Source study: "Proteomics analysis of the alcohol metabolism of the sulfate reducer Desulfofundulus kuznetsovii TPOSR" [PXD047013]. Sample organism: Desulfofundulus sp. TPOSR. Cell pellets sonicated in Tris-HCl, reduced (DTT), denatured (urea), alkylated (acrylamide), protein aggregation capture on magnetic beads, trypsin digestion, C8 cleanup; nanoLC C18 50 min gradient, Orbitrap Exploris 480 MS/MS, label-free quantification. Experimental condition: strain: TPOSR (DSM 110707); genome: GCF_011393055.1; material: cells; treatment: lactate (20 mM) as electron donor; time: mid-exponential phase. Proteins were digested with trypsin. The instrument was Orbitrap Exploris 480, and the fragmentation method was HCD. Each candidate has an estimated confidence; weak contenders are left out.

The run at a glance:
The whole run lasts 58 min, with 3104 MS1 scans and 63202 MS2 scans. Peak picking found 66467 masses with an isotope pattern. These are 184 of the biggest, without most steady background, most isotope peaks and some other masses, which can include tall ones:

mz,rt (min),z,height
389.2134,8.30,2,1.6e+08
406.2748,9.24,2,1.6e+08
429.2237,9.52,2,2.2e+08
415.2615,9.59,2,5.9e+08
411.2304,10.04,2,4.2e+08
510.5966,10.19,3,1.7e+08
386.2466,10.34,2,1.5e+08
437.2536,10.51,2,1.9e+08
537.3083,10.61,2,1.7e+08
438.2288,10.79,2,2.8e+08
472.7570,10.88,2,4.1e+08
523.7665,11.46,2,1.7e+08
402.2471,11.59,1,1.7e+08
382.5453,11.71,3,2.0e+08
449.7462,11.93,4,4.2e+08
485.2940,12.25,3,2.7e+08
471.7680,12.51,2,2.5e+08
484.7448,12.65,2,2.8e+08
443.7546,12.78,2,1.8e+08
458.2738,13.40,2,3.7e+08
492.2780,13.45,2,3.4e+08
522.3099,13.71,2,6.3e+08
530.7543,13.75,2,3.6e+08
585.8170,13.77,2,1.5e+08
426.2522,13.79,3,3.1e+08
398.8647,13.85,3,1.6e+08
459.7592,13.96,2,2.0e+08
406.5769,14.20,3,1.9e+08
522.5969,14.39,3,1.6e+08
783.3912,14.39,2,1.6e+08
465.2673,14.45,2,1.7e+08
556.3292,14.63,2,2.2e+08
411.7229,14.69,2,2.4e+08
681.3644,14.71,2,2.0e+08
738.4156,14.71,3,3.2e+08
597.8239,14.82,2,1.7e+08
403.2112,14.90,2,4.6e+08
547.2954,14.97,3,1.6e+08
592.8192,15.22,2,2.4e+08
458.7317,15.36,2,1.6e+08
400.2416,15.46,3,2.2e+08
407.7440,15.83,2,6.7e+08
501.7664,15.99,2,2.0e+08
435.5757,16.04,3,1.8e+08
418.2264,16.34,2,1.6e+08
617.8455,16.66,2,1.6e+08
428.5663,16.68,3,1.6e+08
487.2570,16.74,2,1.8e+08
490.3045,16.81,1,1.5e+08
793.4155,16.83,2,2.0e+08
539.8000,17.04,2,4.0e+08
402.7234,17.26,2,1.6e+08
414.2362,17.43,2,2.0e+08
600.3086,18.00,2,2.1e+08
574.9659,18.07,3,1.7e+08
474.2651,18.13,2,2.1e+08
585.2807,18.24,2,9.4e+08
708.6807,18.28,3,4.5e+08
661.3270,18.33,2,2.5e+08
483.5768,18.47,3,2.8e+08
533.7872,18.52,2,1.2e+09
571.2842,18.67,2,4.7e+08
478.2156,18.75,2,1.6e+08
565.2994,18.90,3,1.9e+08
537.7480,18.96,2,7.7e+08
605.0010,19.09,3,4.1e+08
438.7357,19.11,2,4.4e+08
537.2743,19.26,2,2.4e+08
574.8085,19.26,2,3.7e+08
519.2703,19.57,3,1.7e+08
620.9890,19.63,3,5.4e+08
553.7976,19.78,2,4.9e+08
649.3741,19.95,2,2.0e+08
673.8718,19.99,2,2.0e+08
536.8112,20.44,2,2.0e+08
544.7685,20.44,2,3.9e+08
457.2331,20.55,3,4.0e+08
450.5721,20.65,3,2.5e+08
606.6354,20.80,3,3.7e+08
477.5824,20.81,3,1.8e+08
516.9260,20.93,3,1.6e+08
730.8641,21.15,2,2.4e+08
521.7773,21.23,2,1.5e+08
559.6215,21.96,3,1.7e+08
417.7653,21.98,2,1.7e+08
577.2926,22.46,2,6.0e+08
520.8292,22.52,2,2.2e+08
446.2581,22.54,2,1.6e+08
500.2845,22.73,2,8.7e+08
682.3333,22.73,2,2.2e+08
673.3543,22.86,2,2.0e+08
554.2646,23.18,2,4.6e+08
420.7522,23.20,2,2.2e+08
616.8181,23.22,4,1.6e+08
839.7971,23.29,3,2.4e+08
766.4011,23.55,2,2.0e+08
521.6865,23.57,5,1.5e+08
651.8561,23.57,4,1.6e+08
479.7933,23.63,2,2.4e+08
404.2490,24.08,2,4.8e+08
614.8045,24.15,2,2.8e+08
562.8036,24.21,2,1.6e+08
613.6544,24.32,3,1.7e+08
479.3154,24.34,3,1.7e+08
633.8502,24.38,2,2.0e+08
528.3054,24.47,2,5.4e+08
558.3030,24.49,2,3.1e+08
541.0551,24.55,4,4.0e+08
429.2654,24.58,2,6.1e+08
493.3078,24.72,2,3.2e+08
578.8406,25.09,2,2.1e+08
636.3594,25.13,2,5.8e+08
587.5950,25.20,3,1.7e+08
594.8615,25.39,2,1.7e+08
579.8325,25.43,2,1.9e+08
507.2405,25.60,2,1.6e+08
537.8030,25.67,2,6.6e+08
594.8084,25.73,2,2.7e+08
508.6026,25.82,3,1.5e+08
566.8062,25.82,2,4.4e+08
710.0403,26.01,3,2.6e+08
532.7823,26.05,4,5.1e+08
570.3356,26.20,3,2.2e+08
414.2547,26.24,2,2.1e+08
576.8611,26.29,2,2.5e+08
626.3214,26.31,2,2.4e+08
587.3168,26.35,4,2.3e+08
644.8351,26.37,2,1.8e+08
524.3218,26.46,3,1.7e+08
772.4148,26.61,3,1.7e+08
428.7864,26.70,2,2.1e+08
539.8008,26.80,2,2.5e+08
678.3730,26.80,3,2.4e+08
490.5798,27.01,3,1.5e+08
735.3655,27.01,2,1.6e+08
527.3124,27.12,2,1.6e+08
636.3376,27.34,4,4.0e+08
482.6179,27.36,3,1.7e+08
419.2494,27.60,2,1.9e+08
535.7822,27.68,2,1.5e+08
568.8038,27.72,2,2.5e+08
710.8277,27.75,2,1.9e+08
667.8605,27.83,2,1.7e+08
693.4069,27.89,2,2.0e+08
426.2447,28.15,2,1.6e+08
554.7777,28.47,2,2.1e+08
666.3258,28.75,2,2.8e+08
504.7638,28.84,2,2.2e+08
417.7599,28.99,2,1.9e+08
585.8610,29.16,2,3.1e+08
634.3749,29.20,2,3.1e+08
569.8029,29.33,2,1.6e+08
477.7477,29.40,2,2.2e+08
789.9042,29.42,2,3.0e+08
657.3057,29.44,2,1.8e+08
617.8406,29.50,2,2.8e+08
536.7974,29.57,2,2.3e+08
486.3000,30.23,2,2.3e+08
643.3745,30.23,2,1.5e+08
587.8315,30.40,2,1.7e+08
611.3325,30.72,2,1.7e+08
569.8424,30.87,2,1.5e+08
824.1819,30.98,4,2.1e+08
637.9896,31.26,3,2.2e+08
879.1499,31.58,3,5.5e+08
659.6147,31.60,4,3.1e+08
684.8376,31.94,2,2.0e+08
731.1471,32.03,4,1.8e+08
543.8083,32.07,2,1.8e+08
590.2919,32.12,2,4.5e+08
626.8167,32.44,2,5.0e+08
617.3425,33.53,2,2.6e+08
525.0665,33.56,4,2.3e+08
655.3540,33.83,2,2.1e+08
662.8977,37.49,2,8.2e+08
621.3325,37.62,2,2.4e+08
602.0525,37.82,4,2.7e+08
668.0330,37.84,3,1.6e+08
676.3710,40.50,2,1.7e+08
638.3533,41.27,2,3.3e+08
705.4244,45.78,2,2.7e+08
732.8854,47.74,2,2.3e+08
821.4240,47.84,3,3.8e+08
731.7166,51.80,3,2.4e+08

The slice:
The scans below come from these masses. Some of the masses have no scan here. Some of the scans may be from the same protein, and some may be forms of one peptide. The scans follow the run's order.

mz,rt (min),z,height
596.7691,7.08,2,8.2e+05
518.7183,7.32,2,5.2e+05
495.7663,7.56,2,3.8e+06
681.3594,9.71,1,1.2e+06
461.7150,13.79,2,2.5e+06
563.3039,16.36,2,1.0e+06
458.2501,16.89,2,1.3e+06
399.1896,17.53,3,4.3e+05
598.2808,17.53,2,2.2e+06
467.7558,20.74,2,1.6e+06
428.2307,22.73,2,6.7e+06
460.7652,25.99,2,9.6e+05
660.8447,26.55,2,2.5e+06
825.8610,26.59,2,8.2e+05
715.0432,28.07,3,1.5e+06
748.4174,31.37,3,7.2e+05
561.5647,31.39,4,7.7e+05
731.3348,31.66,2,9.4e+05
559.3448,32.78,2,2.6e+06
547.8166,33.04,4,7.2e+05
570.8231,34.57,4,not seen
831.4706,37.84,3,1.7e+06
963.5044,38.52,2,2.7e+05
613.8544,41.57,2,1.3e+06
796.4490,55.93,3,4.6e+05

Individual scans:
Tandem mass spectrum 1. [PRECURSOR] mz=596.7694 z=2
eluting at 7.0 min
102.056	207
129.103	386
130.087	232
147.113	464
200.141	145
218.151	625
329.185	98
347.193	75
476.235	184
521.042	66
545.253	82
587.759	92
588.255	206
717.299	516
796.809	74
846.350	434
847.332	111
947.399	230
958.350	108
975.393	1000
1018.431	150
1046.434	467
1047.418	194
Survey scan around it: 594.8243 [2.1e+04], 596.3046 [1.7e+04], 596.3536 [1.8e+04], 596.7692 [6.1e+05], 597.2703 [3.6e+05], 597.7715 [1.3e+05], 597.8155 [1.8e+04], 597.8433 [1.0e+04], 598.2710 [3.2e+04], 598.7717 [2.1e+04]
Ranking:
  RMEQGDEEAK, firm
From: RNA polymerase sigma factor SigA (sigA, A0A1M6A647, Desulfofundulus thermosubterraneus)
Annotation:
102.06 → imm. E
129.10 → y1-18
130.09 → y1-17
147.11 → y1
200.14 → y2-18
218.15 → y2
329.19 → y3-18
347.19 → y3
476.24 → y4
545.25 → b4
587.76 → p-18^2
588.26 → p-17^2
717.30 → b6
846.35 → b7
947.40 → a8
958.35 → b8-17
975.39 → b8
1018.43 → y9-18
1046.43 → b9

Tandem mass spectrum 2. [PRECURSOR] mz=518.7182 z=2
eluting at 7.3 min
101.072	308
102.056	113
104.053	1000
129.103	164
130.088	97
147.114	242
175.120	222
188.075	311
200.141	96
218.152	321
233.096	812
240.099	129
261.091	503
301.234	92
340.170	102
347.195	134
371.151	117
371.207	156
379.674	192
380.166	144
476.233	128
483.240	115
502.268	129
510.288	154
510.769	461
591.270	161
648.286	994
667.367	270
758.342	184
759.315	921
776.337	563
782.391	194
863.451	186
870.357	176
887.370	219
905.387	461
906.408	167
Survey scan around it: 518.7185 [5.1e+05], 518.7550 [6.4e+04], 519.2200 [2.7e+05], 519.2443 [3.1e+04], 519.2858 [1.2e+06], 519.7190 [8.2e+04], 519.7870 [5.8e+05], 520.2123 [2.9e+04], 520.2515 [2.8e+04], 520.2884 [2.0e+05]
Relative to scan 1, the neutral mass is about 156.10 Da lighter. Recurring here: scan 1's y1, y2, y3 and y4.
Ranking:
  MEQGDEEAK, firm
From: RNA polymerase sigma factor SigA (sigA, A0A1M6A647, Desulfofundulus thermosubterraneus)
Annotation:
101.07 → imm. Q
102.06 → imm. E
104.05 → imm. M
129.10 → y1-18
130.09 → y1-17
147.11 → y1
200.14 → y2-18
218.15 → y2
233.10 → a2
261.09 → b2
347.20 → y3
379.67 → y7-18^2
380.17 → y7-17^2
476.23 → y4
591.27 → y5
648.29 → y6
758.34 → y7-18
759.32 → y7-17
776.34 → y7
887.37 → y8-18
905.39 → y8

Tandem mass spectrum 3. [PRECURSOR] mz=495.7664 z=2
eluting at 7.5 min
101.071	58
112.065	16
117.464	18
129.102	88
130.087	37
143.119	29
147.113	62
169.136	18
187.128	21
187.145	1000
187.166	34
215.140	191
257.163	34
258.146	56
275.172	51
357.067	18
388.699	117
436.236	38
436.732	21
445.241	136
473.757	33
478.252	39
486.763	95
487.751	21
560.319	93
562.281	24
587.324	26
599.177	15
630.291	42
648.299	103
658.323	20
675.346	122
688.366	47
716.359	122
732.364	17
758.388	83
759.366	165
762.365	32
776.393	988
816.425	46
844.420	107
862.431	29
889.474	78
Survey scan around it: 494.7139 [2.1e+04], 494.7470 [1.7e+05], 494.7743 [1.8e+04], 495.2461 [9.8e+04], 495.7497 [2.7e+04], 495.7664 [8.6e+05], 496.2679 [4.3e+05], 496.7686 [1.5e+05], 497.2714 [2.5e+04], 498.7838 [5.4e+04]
Ranking:
  TLTDREQK, firm
From: RNA polymerase sigma factor SigA (sigA, A0A1M6A647, Desulfofundulus thermosubterraneus)
Annotation:
101.07 → imm. Q
129.10 → y1-18
130.09 → y1-17
147.11 → y1
187.15 → a2
215.14 → b2
257.16 → y2-18
258.15 → y2-17
275.17 → y2
388.70 → y6^2
436.24 → y7-18^2
436.73 → y7-17^2
445.24 → y7^2
486.76 → p-18^2
560.32 → y4
587.32 → b5
658.32 → y5-17
675.35 → y5
688.37 → a6
716.36 → b6
758.39 → y6-18
759.37 → y6-17
776.39 → y6
816.43 → a7
844.42 → b7
889.47 → y7

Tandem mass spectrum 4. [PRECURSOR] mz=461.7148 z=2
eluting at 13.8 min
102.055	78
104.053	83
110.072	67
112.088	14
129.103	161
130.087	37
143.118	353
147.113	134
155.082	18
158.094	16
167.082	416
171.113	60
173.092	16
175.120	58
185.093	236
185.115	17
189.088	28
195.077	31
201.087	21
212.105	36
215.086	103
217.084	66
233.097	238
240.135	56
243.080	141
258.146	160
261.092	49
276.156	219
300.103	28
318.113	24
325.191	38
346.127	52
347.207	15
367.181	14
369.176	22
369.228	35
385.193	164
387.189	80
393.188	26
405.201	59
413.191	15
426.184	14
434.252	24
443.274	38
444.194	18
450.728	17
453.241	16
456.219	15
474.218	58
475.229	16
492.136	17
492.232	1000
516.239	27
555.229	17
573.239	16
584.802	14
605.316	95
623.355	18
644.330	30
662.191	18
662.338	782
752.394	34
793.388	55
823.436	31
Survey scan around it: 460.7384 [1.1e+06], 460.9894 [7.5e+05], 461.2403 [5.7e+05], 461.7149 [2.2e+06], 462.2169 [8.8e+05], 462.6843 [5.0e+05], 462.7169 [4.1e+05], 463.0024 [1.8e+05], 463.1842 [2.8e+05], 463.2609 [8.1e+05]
Ranking:
  EMGISEEK, firm
From: RNA polymerase sigma factor SigA (sigA, A0A1M6A647, Desulfofundulus thermosubterraneus)
Annotation:
102.06 → a1
104.05 → imm. M
129.10 → y1-18
130.09 → y1-17
143.12 → internal-GI-28
147.11 → y1
171.11 → internal-GI
189.09 → internal-SE-28
217.08 → internal-SE
233.10 → a2
243.08 → b2-18
258.15 → y2-18
261.09 → b2
276.16 → y2
300.10 → b3-18
318.11 → b3
346.13 → internal-SEE
387.19 → y3-18
405.20 → y3
413.19 → b4-18
474.22 → y4-18
492.23 → y4
605.32 → y5
644.33 → y6-18
662.34 → y6

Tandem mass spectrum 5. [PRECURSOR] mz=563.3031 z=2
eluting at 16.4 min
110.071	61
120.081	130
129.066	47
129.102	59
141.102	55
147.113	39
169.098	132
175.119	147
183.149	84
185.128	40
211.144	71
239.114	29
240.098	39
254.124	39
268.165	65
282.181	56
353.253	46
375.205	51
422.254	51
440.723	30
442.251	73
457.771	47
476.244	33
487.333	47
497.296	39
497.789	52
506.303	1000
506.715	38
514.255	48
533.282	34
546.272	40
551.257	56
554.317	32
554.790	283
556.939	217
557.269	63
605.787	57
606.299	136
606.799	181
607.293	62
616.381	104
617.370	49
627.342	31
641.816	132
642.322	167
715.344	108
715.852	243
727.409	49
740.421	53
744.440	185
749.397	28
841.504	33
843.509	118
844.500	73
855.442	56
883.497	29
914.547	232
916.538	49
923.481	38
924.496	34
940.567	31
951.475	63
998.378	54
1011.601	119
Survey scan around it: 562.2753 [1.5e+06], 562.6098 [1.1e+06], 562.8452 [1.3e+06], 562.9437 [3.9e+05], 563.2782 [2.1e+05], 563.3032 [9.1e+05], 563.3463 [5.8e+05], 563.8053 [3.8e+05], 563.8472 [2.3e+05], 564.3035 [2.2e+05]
Ranking:
  NRDLLHMAR, firm
From: Flagellar biosynthesis protein FlhF (SAMN02745219_01568, A0A1M6FVQ5, Desulfofundulus thermosubterraneus)
Annotation:
110.07 → imm. H
175.12 → y1
254.12 → b2-17
375.21 → b6^2
440.72 → b7^2
476.24 → b8^2
514.26 → y4
554.79 → p-17^2
627.34 → y5
740.42 → y6
749.40 → b6
855.44 → y7
923.48 → a8
951.48 → b8

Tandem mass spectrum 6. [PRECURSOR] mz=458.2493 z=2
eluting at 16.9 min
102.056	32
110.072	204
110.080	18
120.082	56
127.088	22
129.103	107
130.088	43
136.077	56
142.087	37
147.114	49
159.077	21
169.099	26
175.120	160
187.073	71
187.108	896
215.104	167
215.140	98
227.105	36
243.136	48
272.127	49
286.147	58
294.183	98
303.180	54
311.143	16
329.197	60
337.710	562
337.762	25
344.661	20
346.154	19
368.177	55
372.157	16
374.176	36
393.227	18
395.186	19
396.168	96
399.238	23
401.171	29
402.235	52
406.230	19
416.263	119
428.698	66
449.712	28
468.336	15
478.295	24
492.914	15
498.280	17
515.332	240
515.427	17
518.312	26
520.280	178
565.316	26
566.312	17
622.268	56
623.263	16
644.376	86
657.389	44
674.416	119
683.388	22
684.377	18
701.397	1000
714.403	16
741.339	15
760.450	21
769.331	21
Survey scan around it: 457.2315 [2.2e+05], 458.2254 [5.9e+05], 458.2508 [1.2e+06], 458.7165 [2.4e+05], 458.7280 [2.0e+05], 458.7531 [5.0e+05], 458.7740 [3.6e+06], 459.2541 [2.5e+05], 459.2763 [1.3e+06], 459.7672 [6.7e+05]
Ranking:
  DVGEVIQR, firm
From: Heat-inducible transcription repressor HrcA (hrcA, A0A1M6AB94, Desulfofundulus thermosubterraneus)
Annotation:
102.06 → imm. E
159.08 → internal-GE-28
175.12 → y1
187.07 → internal-GE
187.11 → a2
215.10 → b2
272.13 → b3
303.18 → y2
399.24 → y3-17
401.17 → b4
416.26 → y3
515.33 → y4
644.38 → y5
683.39 → y6-18
684.38 → y6-17
701.40 → y6

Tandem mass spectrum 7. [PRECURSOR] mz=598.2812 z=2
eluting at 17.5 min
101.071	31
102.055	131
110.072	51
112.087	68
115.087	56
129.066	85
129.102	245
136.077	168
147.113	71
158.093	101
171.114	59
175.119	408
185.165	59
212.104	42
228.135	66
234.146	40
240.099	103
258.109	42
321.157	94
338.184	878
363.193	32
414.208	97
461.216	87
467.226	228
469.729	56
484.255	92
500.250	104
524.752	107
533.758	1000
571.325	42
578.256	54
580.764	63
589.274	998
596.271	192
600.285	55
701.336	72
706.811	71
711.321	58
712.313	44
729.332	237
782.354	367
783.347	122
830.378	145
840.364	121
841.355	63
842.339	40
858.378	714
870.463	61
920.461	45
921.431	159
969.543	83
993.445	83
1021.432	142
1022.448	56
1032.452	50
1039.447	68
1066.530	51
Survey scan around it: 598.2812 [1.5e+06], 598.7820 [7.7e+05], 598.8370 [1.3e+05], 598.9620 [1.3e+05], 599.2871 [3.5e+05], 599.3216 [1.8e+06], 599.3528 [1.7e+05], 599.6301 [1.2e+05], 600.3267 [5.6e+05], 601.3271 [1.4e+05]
Ranking:
  EQRWEEYR, firm
From: 2-oxoglutarate ferredoxin oxidoreductase subunit alpha (SAMN02745219_02230, A0A1M6I7F4, Desulfofundulus thermosubterraneus)
Annotation:
101.07 → imm. Q
102.06 → a1
112.09 → imm. R-17
136.08 → imm. Y
158.09 → y1-17
175.12 → y1
240.10 → b2-18
258.11 → b2
321.16 → y2-17
338.18 → y2
414.21 → b3
461.22 → y6-17^2
467.23 → y3
469.73 → y6^2
524.75 → y7-18^2
533.76 → y7^2
578.26 → y4-18
589.27 → p-18^2
596.27 → y4
600.29 → b4
701.34 → a5
711.32 → b5-18
712.31 → b5-17
729.33 → b5
782.35 → y5
830.38 → a6
840.36 → b6-18
841.36 → b6-17
858.38 → b6
921.43 → y6-17
993.45 → a7
1021.43 → b7

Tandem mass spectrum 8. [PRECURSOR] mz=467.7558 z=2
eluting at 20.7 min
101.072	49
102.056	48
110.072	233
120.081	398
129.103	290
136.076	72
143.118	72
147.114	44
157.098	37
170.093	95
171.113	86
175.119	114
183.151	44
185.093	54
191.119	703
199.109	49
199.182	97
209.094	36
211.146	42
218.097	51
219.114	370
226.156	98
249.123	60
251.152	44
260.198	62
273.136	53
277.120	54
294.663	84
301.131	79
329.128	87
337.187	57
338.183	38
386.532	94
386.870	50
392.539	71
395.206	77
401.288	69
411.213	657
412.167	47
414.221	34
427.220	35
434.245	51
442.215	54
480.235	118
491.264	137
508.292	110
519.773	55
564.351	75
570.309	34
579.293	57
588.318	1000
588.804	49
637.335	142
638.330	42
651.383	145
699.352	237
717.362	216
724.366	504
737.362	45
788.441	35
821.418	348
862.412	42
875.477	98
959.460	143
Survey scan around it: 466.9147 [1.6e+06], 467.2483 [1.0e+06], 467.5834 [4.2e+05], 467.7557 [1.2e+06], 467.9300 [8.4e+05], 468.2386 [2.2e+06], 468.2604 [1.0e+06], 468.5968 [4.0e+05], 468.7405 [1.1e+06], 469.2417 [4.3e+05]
Ranking:
  IPSELGYR, firm
From: Heat-inducible transcription repressor HrcA (hrcA, A0A1M6AB94, Desulfofundulus thermosubterraneus)
Annotation:
102.06 → imm. E
136.08 → imm. Y
175.12 → y1
183.15 → a2
211.15 → b2
338.18 → y2
395.21 → y3
411.21 → y7^2
427.22 → b4
491.26 → y4-17
508.29 → y4
637.34 → y5
724.37 → y6
821.42 → y7

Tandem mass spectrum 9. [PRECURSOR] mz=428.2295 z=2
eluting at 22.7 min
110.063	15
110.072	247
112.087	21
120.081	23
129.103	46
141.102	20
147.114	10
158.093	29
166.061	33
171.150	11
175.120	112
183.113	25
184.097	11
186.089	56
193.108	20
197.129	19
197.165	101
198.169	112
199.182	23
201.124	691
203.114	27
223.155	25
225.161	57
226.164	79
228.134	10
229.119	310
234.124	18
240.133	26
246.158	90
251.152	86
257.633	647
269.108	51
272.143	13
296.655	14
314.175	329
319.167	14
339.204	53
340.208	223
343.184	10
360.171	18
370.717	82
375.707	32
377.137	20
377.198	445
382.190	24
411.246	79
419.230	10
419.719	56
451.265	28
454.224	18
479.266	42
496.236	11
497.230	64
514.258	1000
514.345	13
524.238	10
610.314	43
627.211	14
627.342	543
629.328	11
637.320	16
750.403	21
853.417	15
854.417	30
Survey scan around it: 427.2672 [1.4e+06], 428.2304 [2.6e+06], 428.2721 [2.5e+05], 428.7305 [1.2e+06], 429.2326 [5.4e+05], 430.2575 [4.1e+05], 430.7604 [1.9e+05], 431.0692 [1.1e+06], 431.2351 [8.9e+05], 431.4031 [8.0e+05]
Relative to scan 5, this peptide measures about 270.15 Da lighter. Recurring here: scan 5's y1, y4 and y5. Shifted by that mass, divided by the ion's charge: that scan's b6^2 to 240.13 (b4^2 here).
Ranking:
  DLLHMAR, firm
From: Flagellar biosynthesis protein FlhF (SAMN02745219_01568, A0A1M6FVQ5, Desulfofundulus thermosubterraneus)
Annotation:
110.07 → imm. H
112.09 → imm. R-17
158.09 → y1-17
175.12 → y1
201.12 → a2
223.16 → internal-LH-28
229.12 → b2
240.13 → b4^2
246.16 → y2
251.15 → internal-LH
257.63 → y4^2
269.11 → internal-HM
314.18 → y5^2
360.17 → y3-17
370.72 → y6^2
377.20 → y3
382.19 → internal-LHM
419.72 → p-17^2
451.27 → a4
479.27 → b4
497.23 → y4-17
514.26 → y4
627.34 → y5

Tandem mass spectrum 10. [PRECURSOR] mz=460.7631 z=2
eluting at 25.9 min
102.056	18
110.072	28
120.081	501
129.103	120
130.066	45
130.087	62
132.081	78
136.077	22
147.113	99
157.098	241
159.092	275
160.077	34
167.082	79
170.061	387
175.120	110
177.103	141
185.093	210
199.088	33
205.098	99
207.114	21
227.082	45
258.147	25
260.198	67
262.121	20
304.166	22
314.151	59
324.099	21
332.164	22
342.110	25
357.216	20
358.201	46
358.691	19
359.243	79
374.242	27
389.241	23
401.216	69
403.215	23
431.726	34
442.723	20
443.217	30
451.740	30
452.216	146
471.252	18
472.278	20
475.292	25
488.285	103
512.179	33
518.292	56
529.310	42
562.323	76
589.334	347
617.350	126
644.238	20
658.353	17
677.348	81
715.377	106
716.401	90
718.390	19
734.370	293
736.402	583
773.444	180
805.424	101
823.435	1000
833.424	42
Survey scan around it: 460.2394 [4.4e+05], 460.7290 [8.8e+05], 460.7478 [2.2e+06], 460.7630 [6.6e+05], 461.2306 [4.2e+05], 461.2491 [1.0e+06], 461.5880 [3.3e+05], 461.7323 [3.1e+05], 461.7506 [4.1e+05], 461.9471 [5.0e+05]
Ranking:
  FGVVEELK, good
From: Flagellar biosynthesis protein FlhF (SAMN02745219_01568, A0A1M6FVQ5, Desulfofundulus thermosubterraneus)
Annotation:
102.06 → imm. E
120.08 → imm. F
129.10 → y1-18
130.09 → y1-17
147.11 → y1
177.10 → a2
205.10 → b2
260.20 → y2
304.17 → b3
389.24 → y3
617.35 → y5
773.44 → y7

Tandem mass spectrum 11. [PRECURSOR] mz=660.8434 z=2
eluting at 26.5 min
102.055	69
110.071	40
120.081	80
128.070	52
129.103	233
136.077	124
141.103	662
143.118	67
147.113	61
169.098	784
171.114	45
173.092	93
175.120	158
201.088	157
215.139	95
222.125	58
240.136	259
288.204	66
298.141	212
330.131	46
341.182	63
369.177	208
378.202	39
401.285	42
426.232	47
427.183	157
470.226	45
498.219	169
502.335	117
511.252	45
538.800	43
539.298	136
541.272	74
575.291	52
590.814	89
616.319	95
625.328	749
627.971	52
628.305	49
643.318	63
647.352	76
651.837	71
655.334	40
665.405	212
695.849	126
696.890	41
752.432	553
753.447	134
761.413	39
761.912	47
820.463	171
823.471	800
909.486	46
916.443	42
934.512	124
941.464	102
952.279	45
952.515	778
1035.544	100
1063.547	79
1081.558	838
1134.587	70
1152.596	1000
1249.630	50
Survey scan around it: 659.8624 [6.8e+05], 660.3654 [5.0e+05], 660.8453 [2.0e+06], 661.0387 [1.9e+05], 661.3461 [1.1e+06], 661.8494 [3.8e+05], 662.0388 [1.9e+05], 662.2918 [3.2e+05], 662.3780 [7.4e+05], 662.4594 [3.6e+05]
Ranking:
  APAEEASYTLLR, good
From: RNA polymerase sigma factor SigA (sigA, A0A1M6A647, Desulfofundulus thermosubterraneus)
Annotation:
102.06 → imm. E
136.08 → imm. Y
141.10 → a2
169.10 → b2
173.09 → internal-AE-28
175.12 → y1
201.09 → internal-AE
215.14 → internal-TL
222.13 → b3-18
240.14 → b3
288.20 → y2
298.14 → internal-PAE
330.13 → internal-AEE
341.18 → a4
369.18 → b4
378.20 → internal-YTL
401.29 → y3
427.18 → internal-PAEE
470.23 → a5
498.22 → b5
502.34 → y4
616.32 → y11-18^2
625.33 → y11^2
651.84 → p-18^2
665.41 → y5
752.43 → y6
823.47 → y7
934.51 → y8-18
952.52 → y8
1063.55 → y9-18
1081.56 → y9
1134.59 → y10-18
1152.60 → y10

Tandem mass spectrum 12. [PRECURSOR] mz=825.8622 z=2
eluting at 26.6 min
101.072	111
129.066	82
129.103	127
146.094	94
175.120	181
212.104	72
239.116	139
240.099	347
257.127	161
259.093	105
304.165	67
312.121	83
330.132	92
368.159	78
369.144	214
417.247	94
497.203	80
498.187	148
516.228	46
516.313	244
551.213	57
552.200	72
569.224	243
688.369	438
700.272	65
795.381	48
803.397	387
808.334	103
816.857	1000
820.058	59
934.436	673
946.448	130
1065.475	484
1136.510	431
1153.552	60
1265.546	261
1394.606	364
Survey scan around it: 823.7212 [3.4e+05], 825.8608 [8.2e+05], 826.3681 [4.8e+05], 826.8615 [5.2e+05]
Ranking:
  QQEEAMMDGDVLER, firm
From: Flagellar biosynthesis protein FlhF (SAMN02745219_01568, A0A1M6FVQ5, Desulfofundulus thermosubterraneus)
Annotation:
101.07 → a1
175.12 → y1
239.12 → b2-18
240.10 → b2-17
257.13 → b2
259.09 → internal-EE
304.17 → y2
312.12 → internal-EEA-18
330.13 → internal-EEA
368.16 → b3-18
369.14 → b3-17
417.25 → y3
497.20 → b4-18
498.19 → b4-17
516.31 → y4
569.22 → b5-17
688.37 → y6
700.27 → b6-17
803.40 → y7
816.86 → p-18^2
934.44 → y8
1065.48 → y9
1136.51 → y10
1265.55 → y11
1394.61 → y12

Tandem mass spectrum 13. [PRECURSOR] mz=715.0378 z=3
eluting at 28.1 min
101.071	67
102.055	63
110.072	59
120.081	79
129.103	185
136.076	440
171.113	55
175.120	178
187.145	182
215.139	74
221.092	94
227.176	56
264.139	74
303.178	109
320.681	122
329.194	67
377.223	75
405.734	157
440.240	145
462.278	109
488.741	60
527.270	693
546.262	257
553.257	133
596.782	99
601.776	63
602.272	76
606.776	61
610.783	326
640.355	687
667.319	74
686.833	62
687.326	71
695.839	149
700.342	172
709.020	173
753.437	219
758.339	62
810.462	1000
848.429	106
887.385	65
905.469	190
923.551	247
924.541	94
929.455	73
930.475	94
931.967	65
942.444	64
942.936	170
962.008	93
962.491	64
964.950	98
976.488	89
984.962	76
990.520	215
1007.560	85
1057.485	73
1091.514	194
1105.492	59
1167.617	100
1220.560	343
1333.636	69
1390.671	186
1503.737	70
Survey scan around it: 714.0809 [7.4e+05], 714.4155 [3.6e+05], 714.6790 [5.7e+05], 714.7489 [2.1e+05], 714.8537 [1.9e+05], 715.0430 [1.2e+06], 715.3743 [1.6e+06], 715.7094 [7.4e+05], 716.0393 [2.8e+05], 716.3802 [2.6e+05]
Ranking:
  YGITRQEQDELGLLSHQR, firm
From: Acetyl-CoA acetyltransferase (SAMN02745219_02855, A0A1M6KEG7, Desulfofundulus thermosubterraneus)
Annotation:
101.07 → imm. Q
102.06 → imm. E
110.07 → imm. H
136.08 → imm. Y
171.11 → internal-GI
175.12 → y1
187.15 → internal-IT-28
215.14 → internal-IT
221.09 → b2
227.18 → internal-LL
264.14 → y4^2
303.18 → y2
320.68 → y5^2
377.22 → y6^2
405.73 → y7^2
440.24 → y3
462.28 → y8^2
527.27 → y4
546.26 → b9^2
601.78 → b10-18^2
602.27 → b10-17^2
610.78 → b10^2
640.36 → y5
667.32 → b11^2
686.83 → b12-18^2
687.33 → b12-17^2
695.84 → b12^2
753.44 → y6
810.46 → y7
848.43 → b7
905.47 → y15^2
923.55 → y8
962.01 → y16^2
976.49 → b8
990.52 → y17^2
1091.51 → b9
1167.62 → y10
1220.56 → b10
1333.64 → b11
1390.67 → b12
1503.74 → b13

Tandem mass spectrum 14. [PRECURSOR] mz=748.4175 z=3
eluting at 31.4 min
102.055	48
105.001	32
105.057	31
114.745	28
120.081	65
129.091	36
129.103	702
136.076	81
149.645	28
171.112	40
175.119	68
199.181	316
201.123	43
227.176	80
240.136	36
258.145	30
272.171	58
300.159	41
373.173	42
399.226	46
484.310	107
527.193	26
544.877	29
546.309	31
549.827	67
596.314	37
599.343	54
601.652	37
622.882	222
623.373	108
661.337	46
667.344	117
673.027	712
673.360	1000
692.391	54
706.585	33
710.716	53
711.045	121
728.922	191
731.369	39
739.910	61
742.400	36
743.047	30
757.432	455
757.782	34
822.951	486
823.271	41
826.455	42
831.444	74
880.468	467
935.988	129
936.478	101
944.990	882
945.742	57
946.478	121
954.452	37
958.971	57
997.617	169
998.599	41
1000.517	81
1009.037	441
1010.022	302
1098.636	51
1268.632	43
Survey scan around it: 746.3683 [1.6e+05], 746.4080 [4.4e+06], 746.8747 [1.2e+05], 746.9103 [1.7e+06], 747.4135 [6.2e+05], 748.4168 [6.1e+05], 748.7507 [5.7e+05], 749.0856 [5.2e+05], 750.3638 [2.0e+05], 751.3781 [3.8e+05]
Ranking:
  LIKEDMGPDAVIIGSYRLPR, good
From: Flagellar biosynthesis protein FlhF (SAMN02745219_01568, A0A1M6FVQ5, Desulfofundulus thermosubterraneus)
Annotation:
102.06 → imm. E
136.08 → imm. Y
175.12 → y1
199.18 → a2
227.18 → b2
240.14 → internal-KE-18
258.15 → internal-KE
272.17 → y2
373.17 → internal-KED
399.23 → internal-DAVI
484.31 → b4
599.34 → b5
622.88 → y11^2
673.03 → y18^3
673.36 → y18^3 M+1
710.72 → y19^3
711.05 → y19^3 M+1
728.92 → y13^2
757.43 → y14^2
822.95 → y15^2
831.44 → y7-17
880.47 → y16^2
935.99 → y17-18^2
936.48 → y17-17^2
944.99 → y17^2
1000.52 → y18-17^2
1009.04 → y18^2

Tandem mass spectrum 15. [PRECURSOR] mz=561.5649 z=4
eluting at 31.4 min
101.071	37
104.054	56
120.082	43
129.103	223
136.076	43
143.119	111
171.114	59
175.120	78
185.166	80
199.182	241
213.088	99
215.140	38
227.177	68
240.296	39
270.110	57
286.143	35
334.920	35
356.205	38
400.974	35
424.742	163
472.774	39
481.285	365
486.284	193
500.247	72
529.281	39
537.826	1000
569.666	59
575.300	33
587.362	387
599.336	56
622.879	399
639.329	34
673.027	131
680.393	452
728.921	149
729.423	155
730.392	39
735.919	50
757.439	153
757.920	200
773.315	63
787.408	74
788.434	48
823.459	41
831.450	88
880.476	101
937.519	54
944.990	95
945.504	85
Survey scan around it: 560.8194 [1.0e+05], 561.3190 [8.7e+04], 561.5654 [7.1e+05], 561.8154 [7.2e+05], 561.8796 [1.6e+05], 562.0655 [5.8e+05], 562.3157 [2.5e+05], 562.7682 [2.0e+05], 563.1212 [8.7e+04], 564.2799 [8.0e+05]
The same neutral mass as scan 14, in a different charge state and at about the same time. The peaks in common include that scan's b5, y1, y11^2, y13^2, y14^2, y16^2, y17^2 and y18^3.
Ranking:
  LIKEDMGPDAVIIGSYRLPR, firm
From: Flagellar biosynthesis protein FlhF (SAMN02745219_01568, A0A1M6FVQ5, Desulfofundulus thermosubterraneus)
Annotation:
104.05 → imm. M
136.08 → imm. Y
143.12 → internal-AV-28
171.11 → internal-AV
175.12 → y1
199.18 → a2
213.09 → internal-PD
227.18 → b2
270.11 → internal-GPD
286.14 → internal-DAV
424.74 → y7^2
472.77 → y8-17^2
481.29 → y8^2
486.28 → y13^3
500.25 → b9^2
537.83 → y9^2
587.36 → y10^2
599.34 → b5
622.88 → y11^2
673.03 → y18^3
680.39 → y12^2
728.92 → y13^2
729.42 → y13^2 M+1
730.39 → b6
757.44 → y14^2
787.41 → b7
831.45 → y7-17
880.48 → y16^2
944.99 → y17^2

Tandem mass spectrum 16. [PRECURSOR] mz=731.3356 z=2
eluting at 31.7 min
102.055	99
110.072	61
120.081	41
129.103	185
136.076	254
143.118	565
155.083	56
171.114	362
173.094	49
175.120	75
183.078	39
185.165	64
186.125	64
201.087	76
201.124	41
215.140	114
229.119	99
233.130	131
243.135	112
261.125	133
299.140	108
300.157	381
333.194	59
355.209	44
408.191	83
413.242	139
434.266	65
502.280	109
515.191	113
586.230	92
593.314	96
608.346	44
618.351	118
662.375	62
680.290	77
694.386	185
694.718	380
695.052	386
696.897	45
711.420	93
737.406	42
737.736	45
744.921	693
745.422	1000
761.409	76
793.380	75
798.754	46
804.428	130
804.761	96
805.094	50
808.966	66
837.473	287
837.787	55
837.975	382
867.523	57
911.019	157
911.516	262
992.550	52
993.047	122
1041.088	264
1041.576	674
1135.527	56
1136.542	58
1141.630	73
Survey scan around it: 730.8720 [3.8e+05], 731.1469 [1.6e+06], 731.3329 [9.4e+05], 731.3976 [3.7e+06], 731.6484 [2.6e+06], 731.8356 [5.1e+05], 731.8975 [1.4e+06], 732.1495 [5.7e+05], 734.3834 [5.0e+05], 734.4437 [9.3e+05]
Ranking:
  YYDNLLSEEMGK, good
From: DUF155 domain-containing protein (SAMN02745219_02335, A0A1M6IIE6, Desulfofundulus thermosubterraneus)
Annotation:
102.06 → imm. E
129.10 → y1-18
136.08 → imm. Y
186.13 → y2-18
299.14 → a2
680.29 → y6
793.38 → y7
1135.53 → y10

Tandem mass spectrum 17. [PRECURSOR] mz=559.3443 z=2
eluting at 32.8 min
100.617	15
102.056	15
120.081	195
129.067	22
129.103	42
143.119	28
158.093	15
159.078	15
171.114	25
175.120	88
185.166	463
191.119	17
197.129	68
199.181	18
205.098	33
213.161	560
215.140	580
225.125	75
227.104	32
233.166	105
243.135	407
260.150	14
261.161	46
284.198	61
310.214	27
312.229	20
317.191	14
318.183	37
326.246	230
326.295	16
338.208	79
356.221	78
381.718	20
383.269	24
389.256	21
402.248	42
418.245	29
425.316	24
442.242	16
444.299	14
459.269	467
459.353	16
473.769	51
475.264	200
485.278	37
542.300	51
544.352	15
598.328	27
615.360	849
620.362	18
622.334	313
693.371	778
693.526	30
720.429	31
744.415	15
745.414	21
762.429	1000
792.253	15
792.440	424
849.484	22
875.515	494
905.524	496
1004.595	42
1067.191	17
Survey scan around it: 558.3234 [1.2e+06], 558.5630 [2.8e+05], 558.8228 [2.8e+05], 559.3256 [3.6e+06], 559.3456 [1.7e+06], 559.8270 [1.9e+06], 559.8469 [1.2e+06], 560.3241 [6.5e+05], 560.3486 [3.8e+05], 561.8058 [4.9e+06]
Ranking:
  LVLVAFGTAAR, firm
From: 2-oxoglutarate ferredoxin oxidoreductase subunit alpha (SAMN02745219_02230, A0A1M6I7F4, Desulfofundulus thermosubterraneus)
Annotation:
120.08 → imm. F
143.12 → internal-VA-28
158.09 → y1-17
159.08 → internal-GT
171.11 → internal-VA
175.12 → y1
185.17 → a2
205.10 → internal-FG
213.16 → b2
284.20 → internal-LVA
312.23 → internal-VLV
317.19 → y3
318.18 → internal-VAF
326.25 → b3
383.27 → internal-VLVA
418.25 → y4
425.32 → b4
475.26 → y5
622.33 → y6
693.37 → y7
792.44 → y8
905.52 → y9
1004.60 → y10
Apparently also in the isolation window: EIIFGVGGGIR [z=2] - b2 243.14, b3 356.22, y4 402.25, y5 459.27, y7 615.36, y8 762.43, y9 875.52

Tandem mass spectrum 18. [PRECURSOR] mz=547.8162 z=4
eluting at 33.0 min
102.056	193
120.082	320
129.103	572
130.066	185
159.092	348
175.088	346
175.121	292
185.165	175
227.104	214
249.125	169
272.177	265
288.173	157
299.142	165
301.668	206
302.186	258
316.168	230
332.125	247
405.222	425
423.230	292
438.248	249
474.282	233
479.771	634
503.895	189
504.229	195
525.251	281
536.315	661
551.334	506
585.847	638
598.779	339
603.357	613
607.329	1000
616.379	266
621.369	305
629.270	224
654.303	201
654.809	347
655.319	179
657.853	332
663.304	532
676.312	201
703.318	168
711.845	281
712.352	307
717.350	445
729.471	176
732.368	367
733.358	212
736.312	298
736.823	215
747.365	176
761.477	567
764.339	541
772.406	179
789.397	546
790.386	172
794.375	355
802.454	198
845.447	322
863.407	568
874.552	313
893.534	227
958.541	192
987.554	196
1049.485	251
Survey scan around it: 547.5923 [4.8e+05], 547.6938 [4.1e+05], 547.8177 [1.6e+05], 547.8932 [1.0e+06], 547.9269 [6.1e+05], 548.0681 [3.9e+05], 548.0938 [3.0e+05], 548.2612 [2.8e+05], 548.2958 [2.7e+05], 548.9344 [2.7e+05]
Ranking:
  (pyro)-EIGRIPLLTPEEEIELAKR, tentative
From: RNA polymerase sigma factor SigA (sigA, A0A1M6A647, Desulfofundulus thermosubterraneus), if the peptide is right
Annotation:
102.06 → imm. E
175.12 → y1
405.22 → y10^3
438.25 → b4
551.33 → b5
607.33 → y10^2
616.38 → y5
657.85 → y11^2
729.47 → y6
761.48 → b7
874.55 → b8
987.55 → y8

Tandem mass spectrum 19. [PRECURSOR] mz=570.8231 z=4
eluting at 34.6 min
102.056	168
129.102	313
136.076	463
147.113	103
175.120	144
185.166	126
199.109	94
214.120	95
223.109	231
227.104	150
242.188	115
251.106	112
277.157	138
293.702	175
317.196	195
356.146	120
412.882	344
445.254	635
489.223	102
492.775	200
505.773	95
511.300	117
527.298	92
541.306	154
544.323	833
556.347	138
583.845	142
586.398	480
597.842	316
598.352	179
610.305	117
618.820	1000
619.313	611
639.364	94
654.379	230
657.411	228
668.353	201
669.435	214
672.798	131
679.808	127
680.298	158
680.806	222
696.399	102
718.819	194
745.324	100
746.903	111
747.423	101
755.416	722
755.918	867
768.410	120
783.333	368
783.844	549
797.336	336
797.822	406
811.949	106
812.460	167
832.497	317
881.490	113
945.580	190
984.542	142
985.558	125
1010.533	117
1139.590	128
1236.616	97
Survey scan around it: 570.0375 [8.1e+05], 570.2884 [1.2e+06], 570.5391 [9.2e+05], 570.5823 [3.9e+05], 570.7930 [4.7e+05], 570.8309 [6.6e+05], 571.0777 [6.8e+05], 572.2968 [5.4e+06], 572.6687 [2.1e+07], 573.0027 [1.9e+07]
Ranking:
  KLINSLYIVPEELEQHNLK, firm
From: 2-oxoglutarate ferredoxin oxidoreductase subunit alpha (SAMN02745219_02230, A0A1M6I7F4, Desulfofundulus thermosubterraneus)
Annotation:
102.06 → imm. E
129.10 → y1-18
136.08 → imm. Y
147.11 → y1
242.19 → b2
356.15 → internal-PEE
412.88 → y10^3
505.77 → y8^2
511.30 → y4
556.35 → b5
610.31 → y10-17^2
618.82 → y10^2
639.36 → y5
668.35 → y11^2
669.44 → b6
768.41 → y6
812.46 → b14-18^2
832.50 → b7
881.49 → y7
945.58 → b8
1010.53 → y8
1139.59 → y9
1236.62 → y10
Apparently also in the isolation window: VNIVLHGHNPILSDIIVQAAR [z=4] - y1 175.12, b2 214.12, y3 317.20, y4 445.25, y5 544.32, y6 657.41, b9 984.54

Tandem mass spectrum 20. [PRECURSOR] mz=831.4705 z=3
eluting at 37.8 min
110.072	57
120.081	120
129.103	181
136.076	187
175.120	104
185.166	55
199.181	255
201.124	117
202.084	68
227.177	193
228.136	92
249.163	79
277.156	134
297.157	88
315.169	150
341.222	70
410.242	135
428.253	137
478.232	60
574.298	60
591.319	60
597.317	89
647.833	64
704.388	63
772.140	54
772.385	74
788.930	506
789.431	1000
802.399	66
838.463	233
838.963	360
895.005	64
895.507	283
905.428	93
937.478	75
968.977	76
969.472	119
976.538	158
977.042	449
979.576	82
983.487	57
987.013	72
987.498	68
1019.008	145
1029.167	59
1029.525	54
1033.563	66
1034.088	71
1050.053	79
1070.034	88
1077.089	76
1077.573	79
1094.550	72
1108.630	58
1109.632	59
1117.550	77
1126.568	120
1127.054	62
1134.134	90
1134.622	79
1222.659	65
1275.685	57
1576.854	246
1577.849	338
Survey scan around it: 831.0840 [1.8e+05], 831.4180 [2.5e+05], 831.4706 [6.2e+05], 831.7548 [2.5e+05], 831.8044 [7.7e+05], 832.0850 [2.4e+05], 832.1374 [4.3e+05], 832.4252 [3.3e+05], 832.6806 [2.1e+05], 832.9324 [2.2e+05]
Ranking:
  LINSLYIVPEELEQHNLKLAR, firm
From: 2-oxoglutarate ferredoxin oxidoreductase subunit alpha (SAMN02745219_02230, A0A1M6I7F4, Desulfofundulus thermosubterraneus)
Annotation:
110.07 → imm. H
136.08 → imm. Y
175.12 → y1
199.18 → a2
227.18 → b2
297.16 → internal-INS-18
315.17 → internal-INS
341.22 → b3
410.24 → b4-18
428.25 → b4
478.23 → internal-NSLY
788.93 → y13^2
838.46 → y14^2
838.96 → y14^2 M+1
895.01 → y15^2
976.54 → y16^2
979.58 → y8
1108.63 → y9
1109.63 → y9 M+1
1576.85 → y13
1577.85 → y13 M+1

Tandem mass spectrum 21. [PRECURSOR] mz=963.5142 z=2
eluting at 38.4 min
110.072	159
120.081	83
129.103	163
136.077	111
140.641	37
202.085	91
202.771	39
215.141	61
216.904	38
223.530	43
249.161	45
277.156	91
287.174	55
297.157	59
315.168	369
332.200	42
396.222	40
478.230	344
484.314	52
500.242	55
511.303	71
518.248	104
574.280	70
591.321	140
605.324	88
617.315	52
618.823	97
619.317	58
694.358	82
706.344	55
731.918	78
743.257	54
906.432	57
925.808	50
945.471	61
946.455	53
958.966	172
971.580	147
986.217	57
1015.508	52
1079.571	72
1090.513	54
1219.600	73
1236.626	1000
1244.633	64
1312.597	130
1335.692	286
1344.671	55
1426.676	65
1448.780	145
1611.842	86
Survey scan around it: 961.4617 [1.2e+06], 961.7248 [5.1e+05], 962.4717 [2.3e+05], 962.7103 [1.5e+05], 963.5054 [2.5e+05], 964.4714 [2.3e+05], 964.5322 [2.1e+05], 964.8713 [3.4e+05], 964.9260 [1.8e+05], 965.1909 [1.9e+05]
Against scan 19, the neutral mass is about 354.25 Da lighter. Shared peaks include scan 19's y4, y10 and y10^2. Shifted by that mass: scan 19's b8 to 591.32 (b5 here).
Ranking:
  NSLYIVPEELEQHNLK, good
From: 2-oxoglutarate ferredoxin oxidoreductase subunit alpha (SAMN02745219_02230, A0A1M6I7F4, Desulfofundulus thermosubterraneus)
Annotation:
110.07 → imm. H
129.10 → y1-18
136.08 → imm. Y
202.09 → b2
249.16 → internal-LY-28
277.16 → internal-LY
287.17 → a3
297.16 → b3-18
315.17 → b3
478.23 → b4
511.30 → y4
574.28 → b5-17
591.32 → b5
618.82 → y10^2
1219.60 → y10-17
1236.63 → y10
1335.69 → y11
1448.78 → y12
1611.84 → y13

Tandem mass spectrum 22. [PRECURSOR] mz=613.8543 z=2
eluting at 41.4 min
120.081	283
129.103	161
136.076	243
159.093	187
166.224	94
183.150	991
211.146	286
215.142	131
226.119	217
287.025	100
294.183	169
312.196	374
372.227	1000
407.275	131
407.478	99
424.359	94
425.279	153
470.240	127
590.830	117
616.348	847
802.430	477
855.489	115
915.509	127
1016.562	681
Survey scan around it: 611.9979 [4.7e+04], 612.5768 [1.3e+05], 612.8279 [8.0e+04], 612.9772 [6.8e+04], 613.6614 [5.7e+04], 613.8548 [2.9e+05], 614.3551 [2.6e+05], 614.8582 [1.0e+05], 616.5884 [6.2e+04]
Ranking:
  PITLWPFPQK, firm
From: 2-oxoglutarate ferredoxin oxidoreductase subunit alpha (SAMN02745219_02230, A0A1M6I7F4, Desulfofundulus thermosubterraneus)
Annotation:
120.08 → imm. F
129.10 → y1-18
159.09 → imm. W
183.15 → a2
211.15 → b2
215.14 → internal-IT
226.12 → internal-PQ
294.18 → b3-18
312.20 → b3
372.23 → y3
425.28 → b4
470.24 → internal-PFPQ
616.35 → y5
802.43 → y6
855.49 → b7
915.51 → y7
1016.56 → y8

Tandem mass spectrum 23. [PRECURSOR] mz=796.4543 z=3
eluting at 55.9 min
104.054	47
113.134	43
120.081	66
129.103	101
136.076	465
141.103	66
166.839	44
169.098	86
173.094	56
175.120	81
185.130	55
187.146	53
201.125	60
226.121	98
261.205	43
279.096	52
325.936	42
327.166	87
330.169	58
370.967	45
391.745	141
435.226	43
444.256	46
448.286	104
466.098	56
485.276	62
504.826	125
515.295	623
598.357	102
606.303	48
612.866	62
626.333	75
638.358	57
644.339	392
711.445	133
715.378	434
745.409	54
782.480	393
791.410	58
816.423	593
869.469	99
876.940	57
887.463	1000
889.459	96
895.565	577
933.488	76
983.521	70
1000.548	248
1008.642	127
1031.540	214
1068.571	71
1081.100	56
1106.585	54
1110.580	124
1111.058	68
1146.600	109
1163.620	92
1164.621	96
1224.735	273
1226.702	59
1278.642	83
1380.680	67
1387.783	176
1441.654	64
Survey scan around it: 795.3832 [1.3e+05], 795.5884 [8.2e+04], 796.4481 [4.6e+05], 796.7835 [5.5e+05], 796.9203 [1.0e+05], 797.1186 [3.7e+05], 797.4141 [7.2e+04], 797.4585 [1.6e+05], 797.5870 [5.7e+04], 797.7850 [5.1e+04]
Ranking:
  KQDILLAIITDYIATAEPVGSR, good
From: Heat-inducible transcription repressor HrcA (hrcA, A0A1M6AB94, Desulfofundulus thermosubterraneus)
Annotation:
136.08 → imm. Y
173.09 → internal-AT
175.12 → y1
185.13 → internal-LA
330.17 → internal-ITD
391.75 → b7^2
435.23 → y9-18^2
448.29 → b8^2
485.28 → b4
504.83 → b9^2
515.30 → y5
598.36 → b5
612.87 → b11^2
626.33 → y6-18
644.34 → y6
711.45 → b6
715.38 → y7
782.48 → b7
816.42 → y8
887.46 → y9
895.57 → b8
983.52 → y10-17
1000.55 → y10
1008.64 → b9
1146.60 → y11-17
1163.62 → y11
1164.62 → y11 M+1
1224.74 → b11
1278.64 → y12
1387.78 → b12

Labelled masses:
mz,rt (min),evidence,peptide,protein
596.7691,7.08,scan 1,RMEQGDEEAK,sigA
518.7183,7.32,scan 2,MEQGDEEAK,sigA
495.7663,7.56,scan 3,TLTDREQK,sigA
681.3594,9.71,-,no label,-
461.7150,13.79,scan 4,EMGISEEK,sigA
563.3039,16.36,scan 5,NRDLLHMAR,Flagellar biosynthesis protein FlhF (A0A1M6FVQ5)
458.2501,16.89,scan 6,DVGEVIQR,hrcA
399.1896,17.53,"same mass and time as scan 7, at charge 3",EQRWEEYR,2-oxoglutarate ferredoxin oxidoreductase subunit alpha (A0A1M6I7F4)
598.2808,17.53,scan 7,EQRWEEYR,2-oxoglutarate ferredoxin oxidoreductase subunit alpha (A0A1M6I7F4)
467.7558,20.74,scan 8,IPSELGYR,hrcA
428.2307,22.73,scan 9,DLLHMAR,Flagellar biosynthesis protein FlhF (A0A1M6FVQ5)
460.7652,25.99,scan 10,FGVVEELK,Flagellar biosynthesis protein FlhF (A0A1M6FVQ5)
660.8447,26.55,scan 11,APAEEASYTLLR,sigA
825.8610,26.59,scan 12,QQEEAMMDGDVLER,Flagellar biosynthesis protein FlhF (A0A1M6FVQ5)
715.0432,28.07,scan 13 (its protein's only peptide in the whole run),YGITRQEQDELGLLSHQR,Acetyl-CoA acetyltransferase (A0A1M6KEG7) (rests on one peptide)
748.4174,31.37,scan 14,LIKEDMGPDAVIIGSYRLPR,Flagellar biosynthesis protein FlhF (A0A1M6FVQ5)
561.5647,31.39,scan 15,LIKEDMGPDAVIIGSYRLPR,Flagellar biosynthesis protein FlhF (A0A1M6FVQ5)
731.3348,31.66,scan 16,YYDNLLSEEMGK,DUF155 domain-containing protein (A0A1M6IIE6)
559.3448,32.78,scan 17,LVLVAFGTAAR,2-oxoglutarate ferredoxin oxidoreductase subunit alpha (A0A1M6I7F4)
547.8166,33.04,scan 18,(pyro)-EIGRIPLLTPEEEIELAKR (uncertain),"sigA, if the peptide is right"
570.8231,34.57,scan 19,KLINSLYIVPEELEQHNLK,2-oxoglutarate ferredoxin oxidoreductase subunit alpha (A0A1M6I7F4)
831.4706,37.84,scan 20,LINSLYIVPEELEQHNLKLAR,2-oxoglutarate ferredoxin oxidoreductase subunit alpha (A0A1M6I7F4)
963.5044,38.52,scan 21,NSLYIVPEELEQHNLK,2-oxoglutarate ferredoxin oxidoreductase subunit alpha (A0A1M6I7F4)
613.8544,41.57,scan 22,PITLWPFPQK,2-oxoglutarate ferredoxin oxidoreductase subunit alpha (A0A1M6I7F4)
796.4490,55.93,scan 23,KQDILLAIITDYIATAEPVGSR,hrcA

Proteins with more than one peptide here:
- Scans 1, 2, 3, 4 and 11: 5 peptides of RNA polymerase sigma factor SigA (sigA, A0A1M6A647, Desulfofundulus thermosubterraneus). These scans cover residues 118-127, 237-244, 281-292 and 301-308 of its 363 residues. Scan 18 may belong here too.
- Scans 5, 9, 10, 12, 14 and 15: 5 peptides of Flagellar biosynthesis protein FlhF (SAMN02745219_01568, A0A1M6FVQ5, Desulfofundulus thermosubterraneus). These scans cover residues 17-36, 153-166, 266-273 and 346-354 of its 428 residues.
- Scans 6, 8 and 23: 3 peptides of Heat-inducible transcription repressor HrcA (hrcA, A0A1M6AB94, Desulfofundulus thermosubterraneus). These scans cover residues 7-28, 66-73 and 103-110 of its 348 residues.
- Scans 7, 17, 19, 20, 21 and 22: 6 peptides of 2-oxoglutarate ferredoxin oxidoreductase subunit alpha (SAMN02745219_02230, A0A1M6I7F4, Desulfofundulus thermosubterraneus). These scans cover residues 205-226, 235-242, 248-258 and 279-288 of its 353 residues.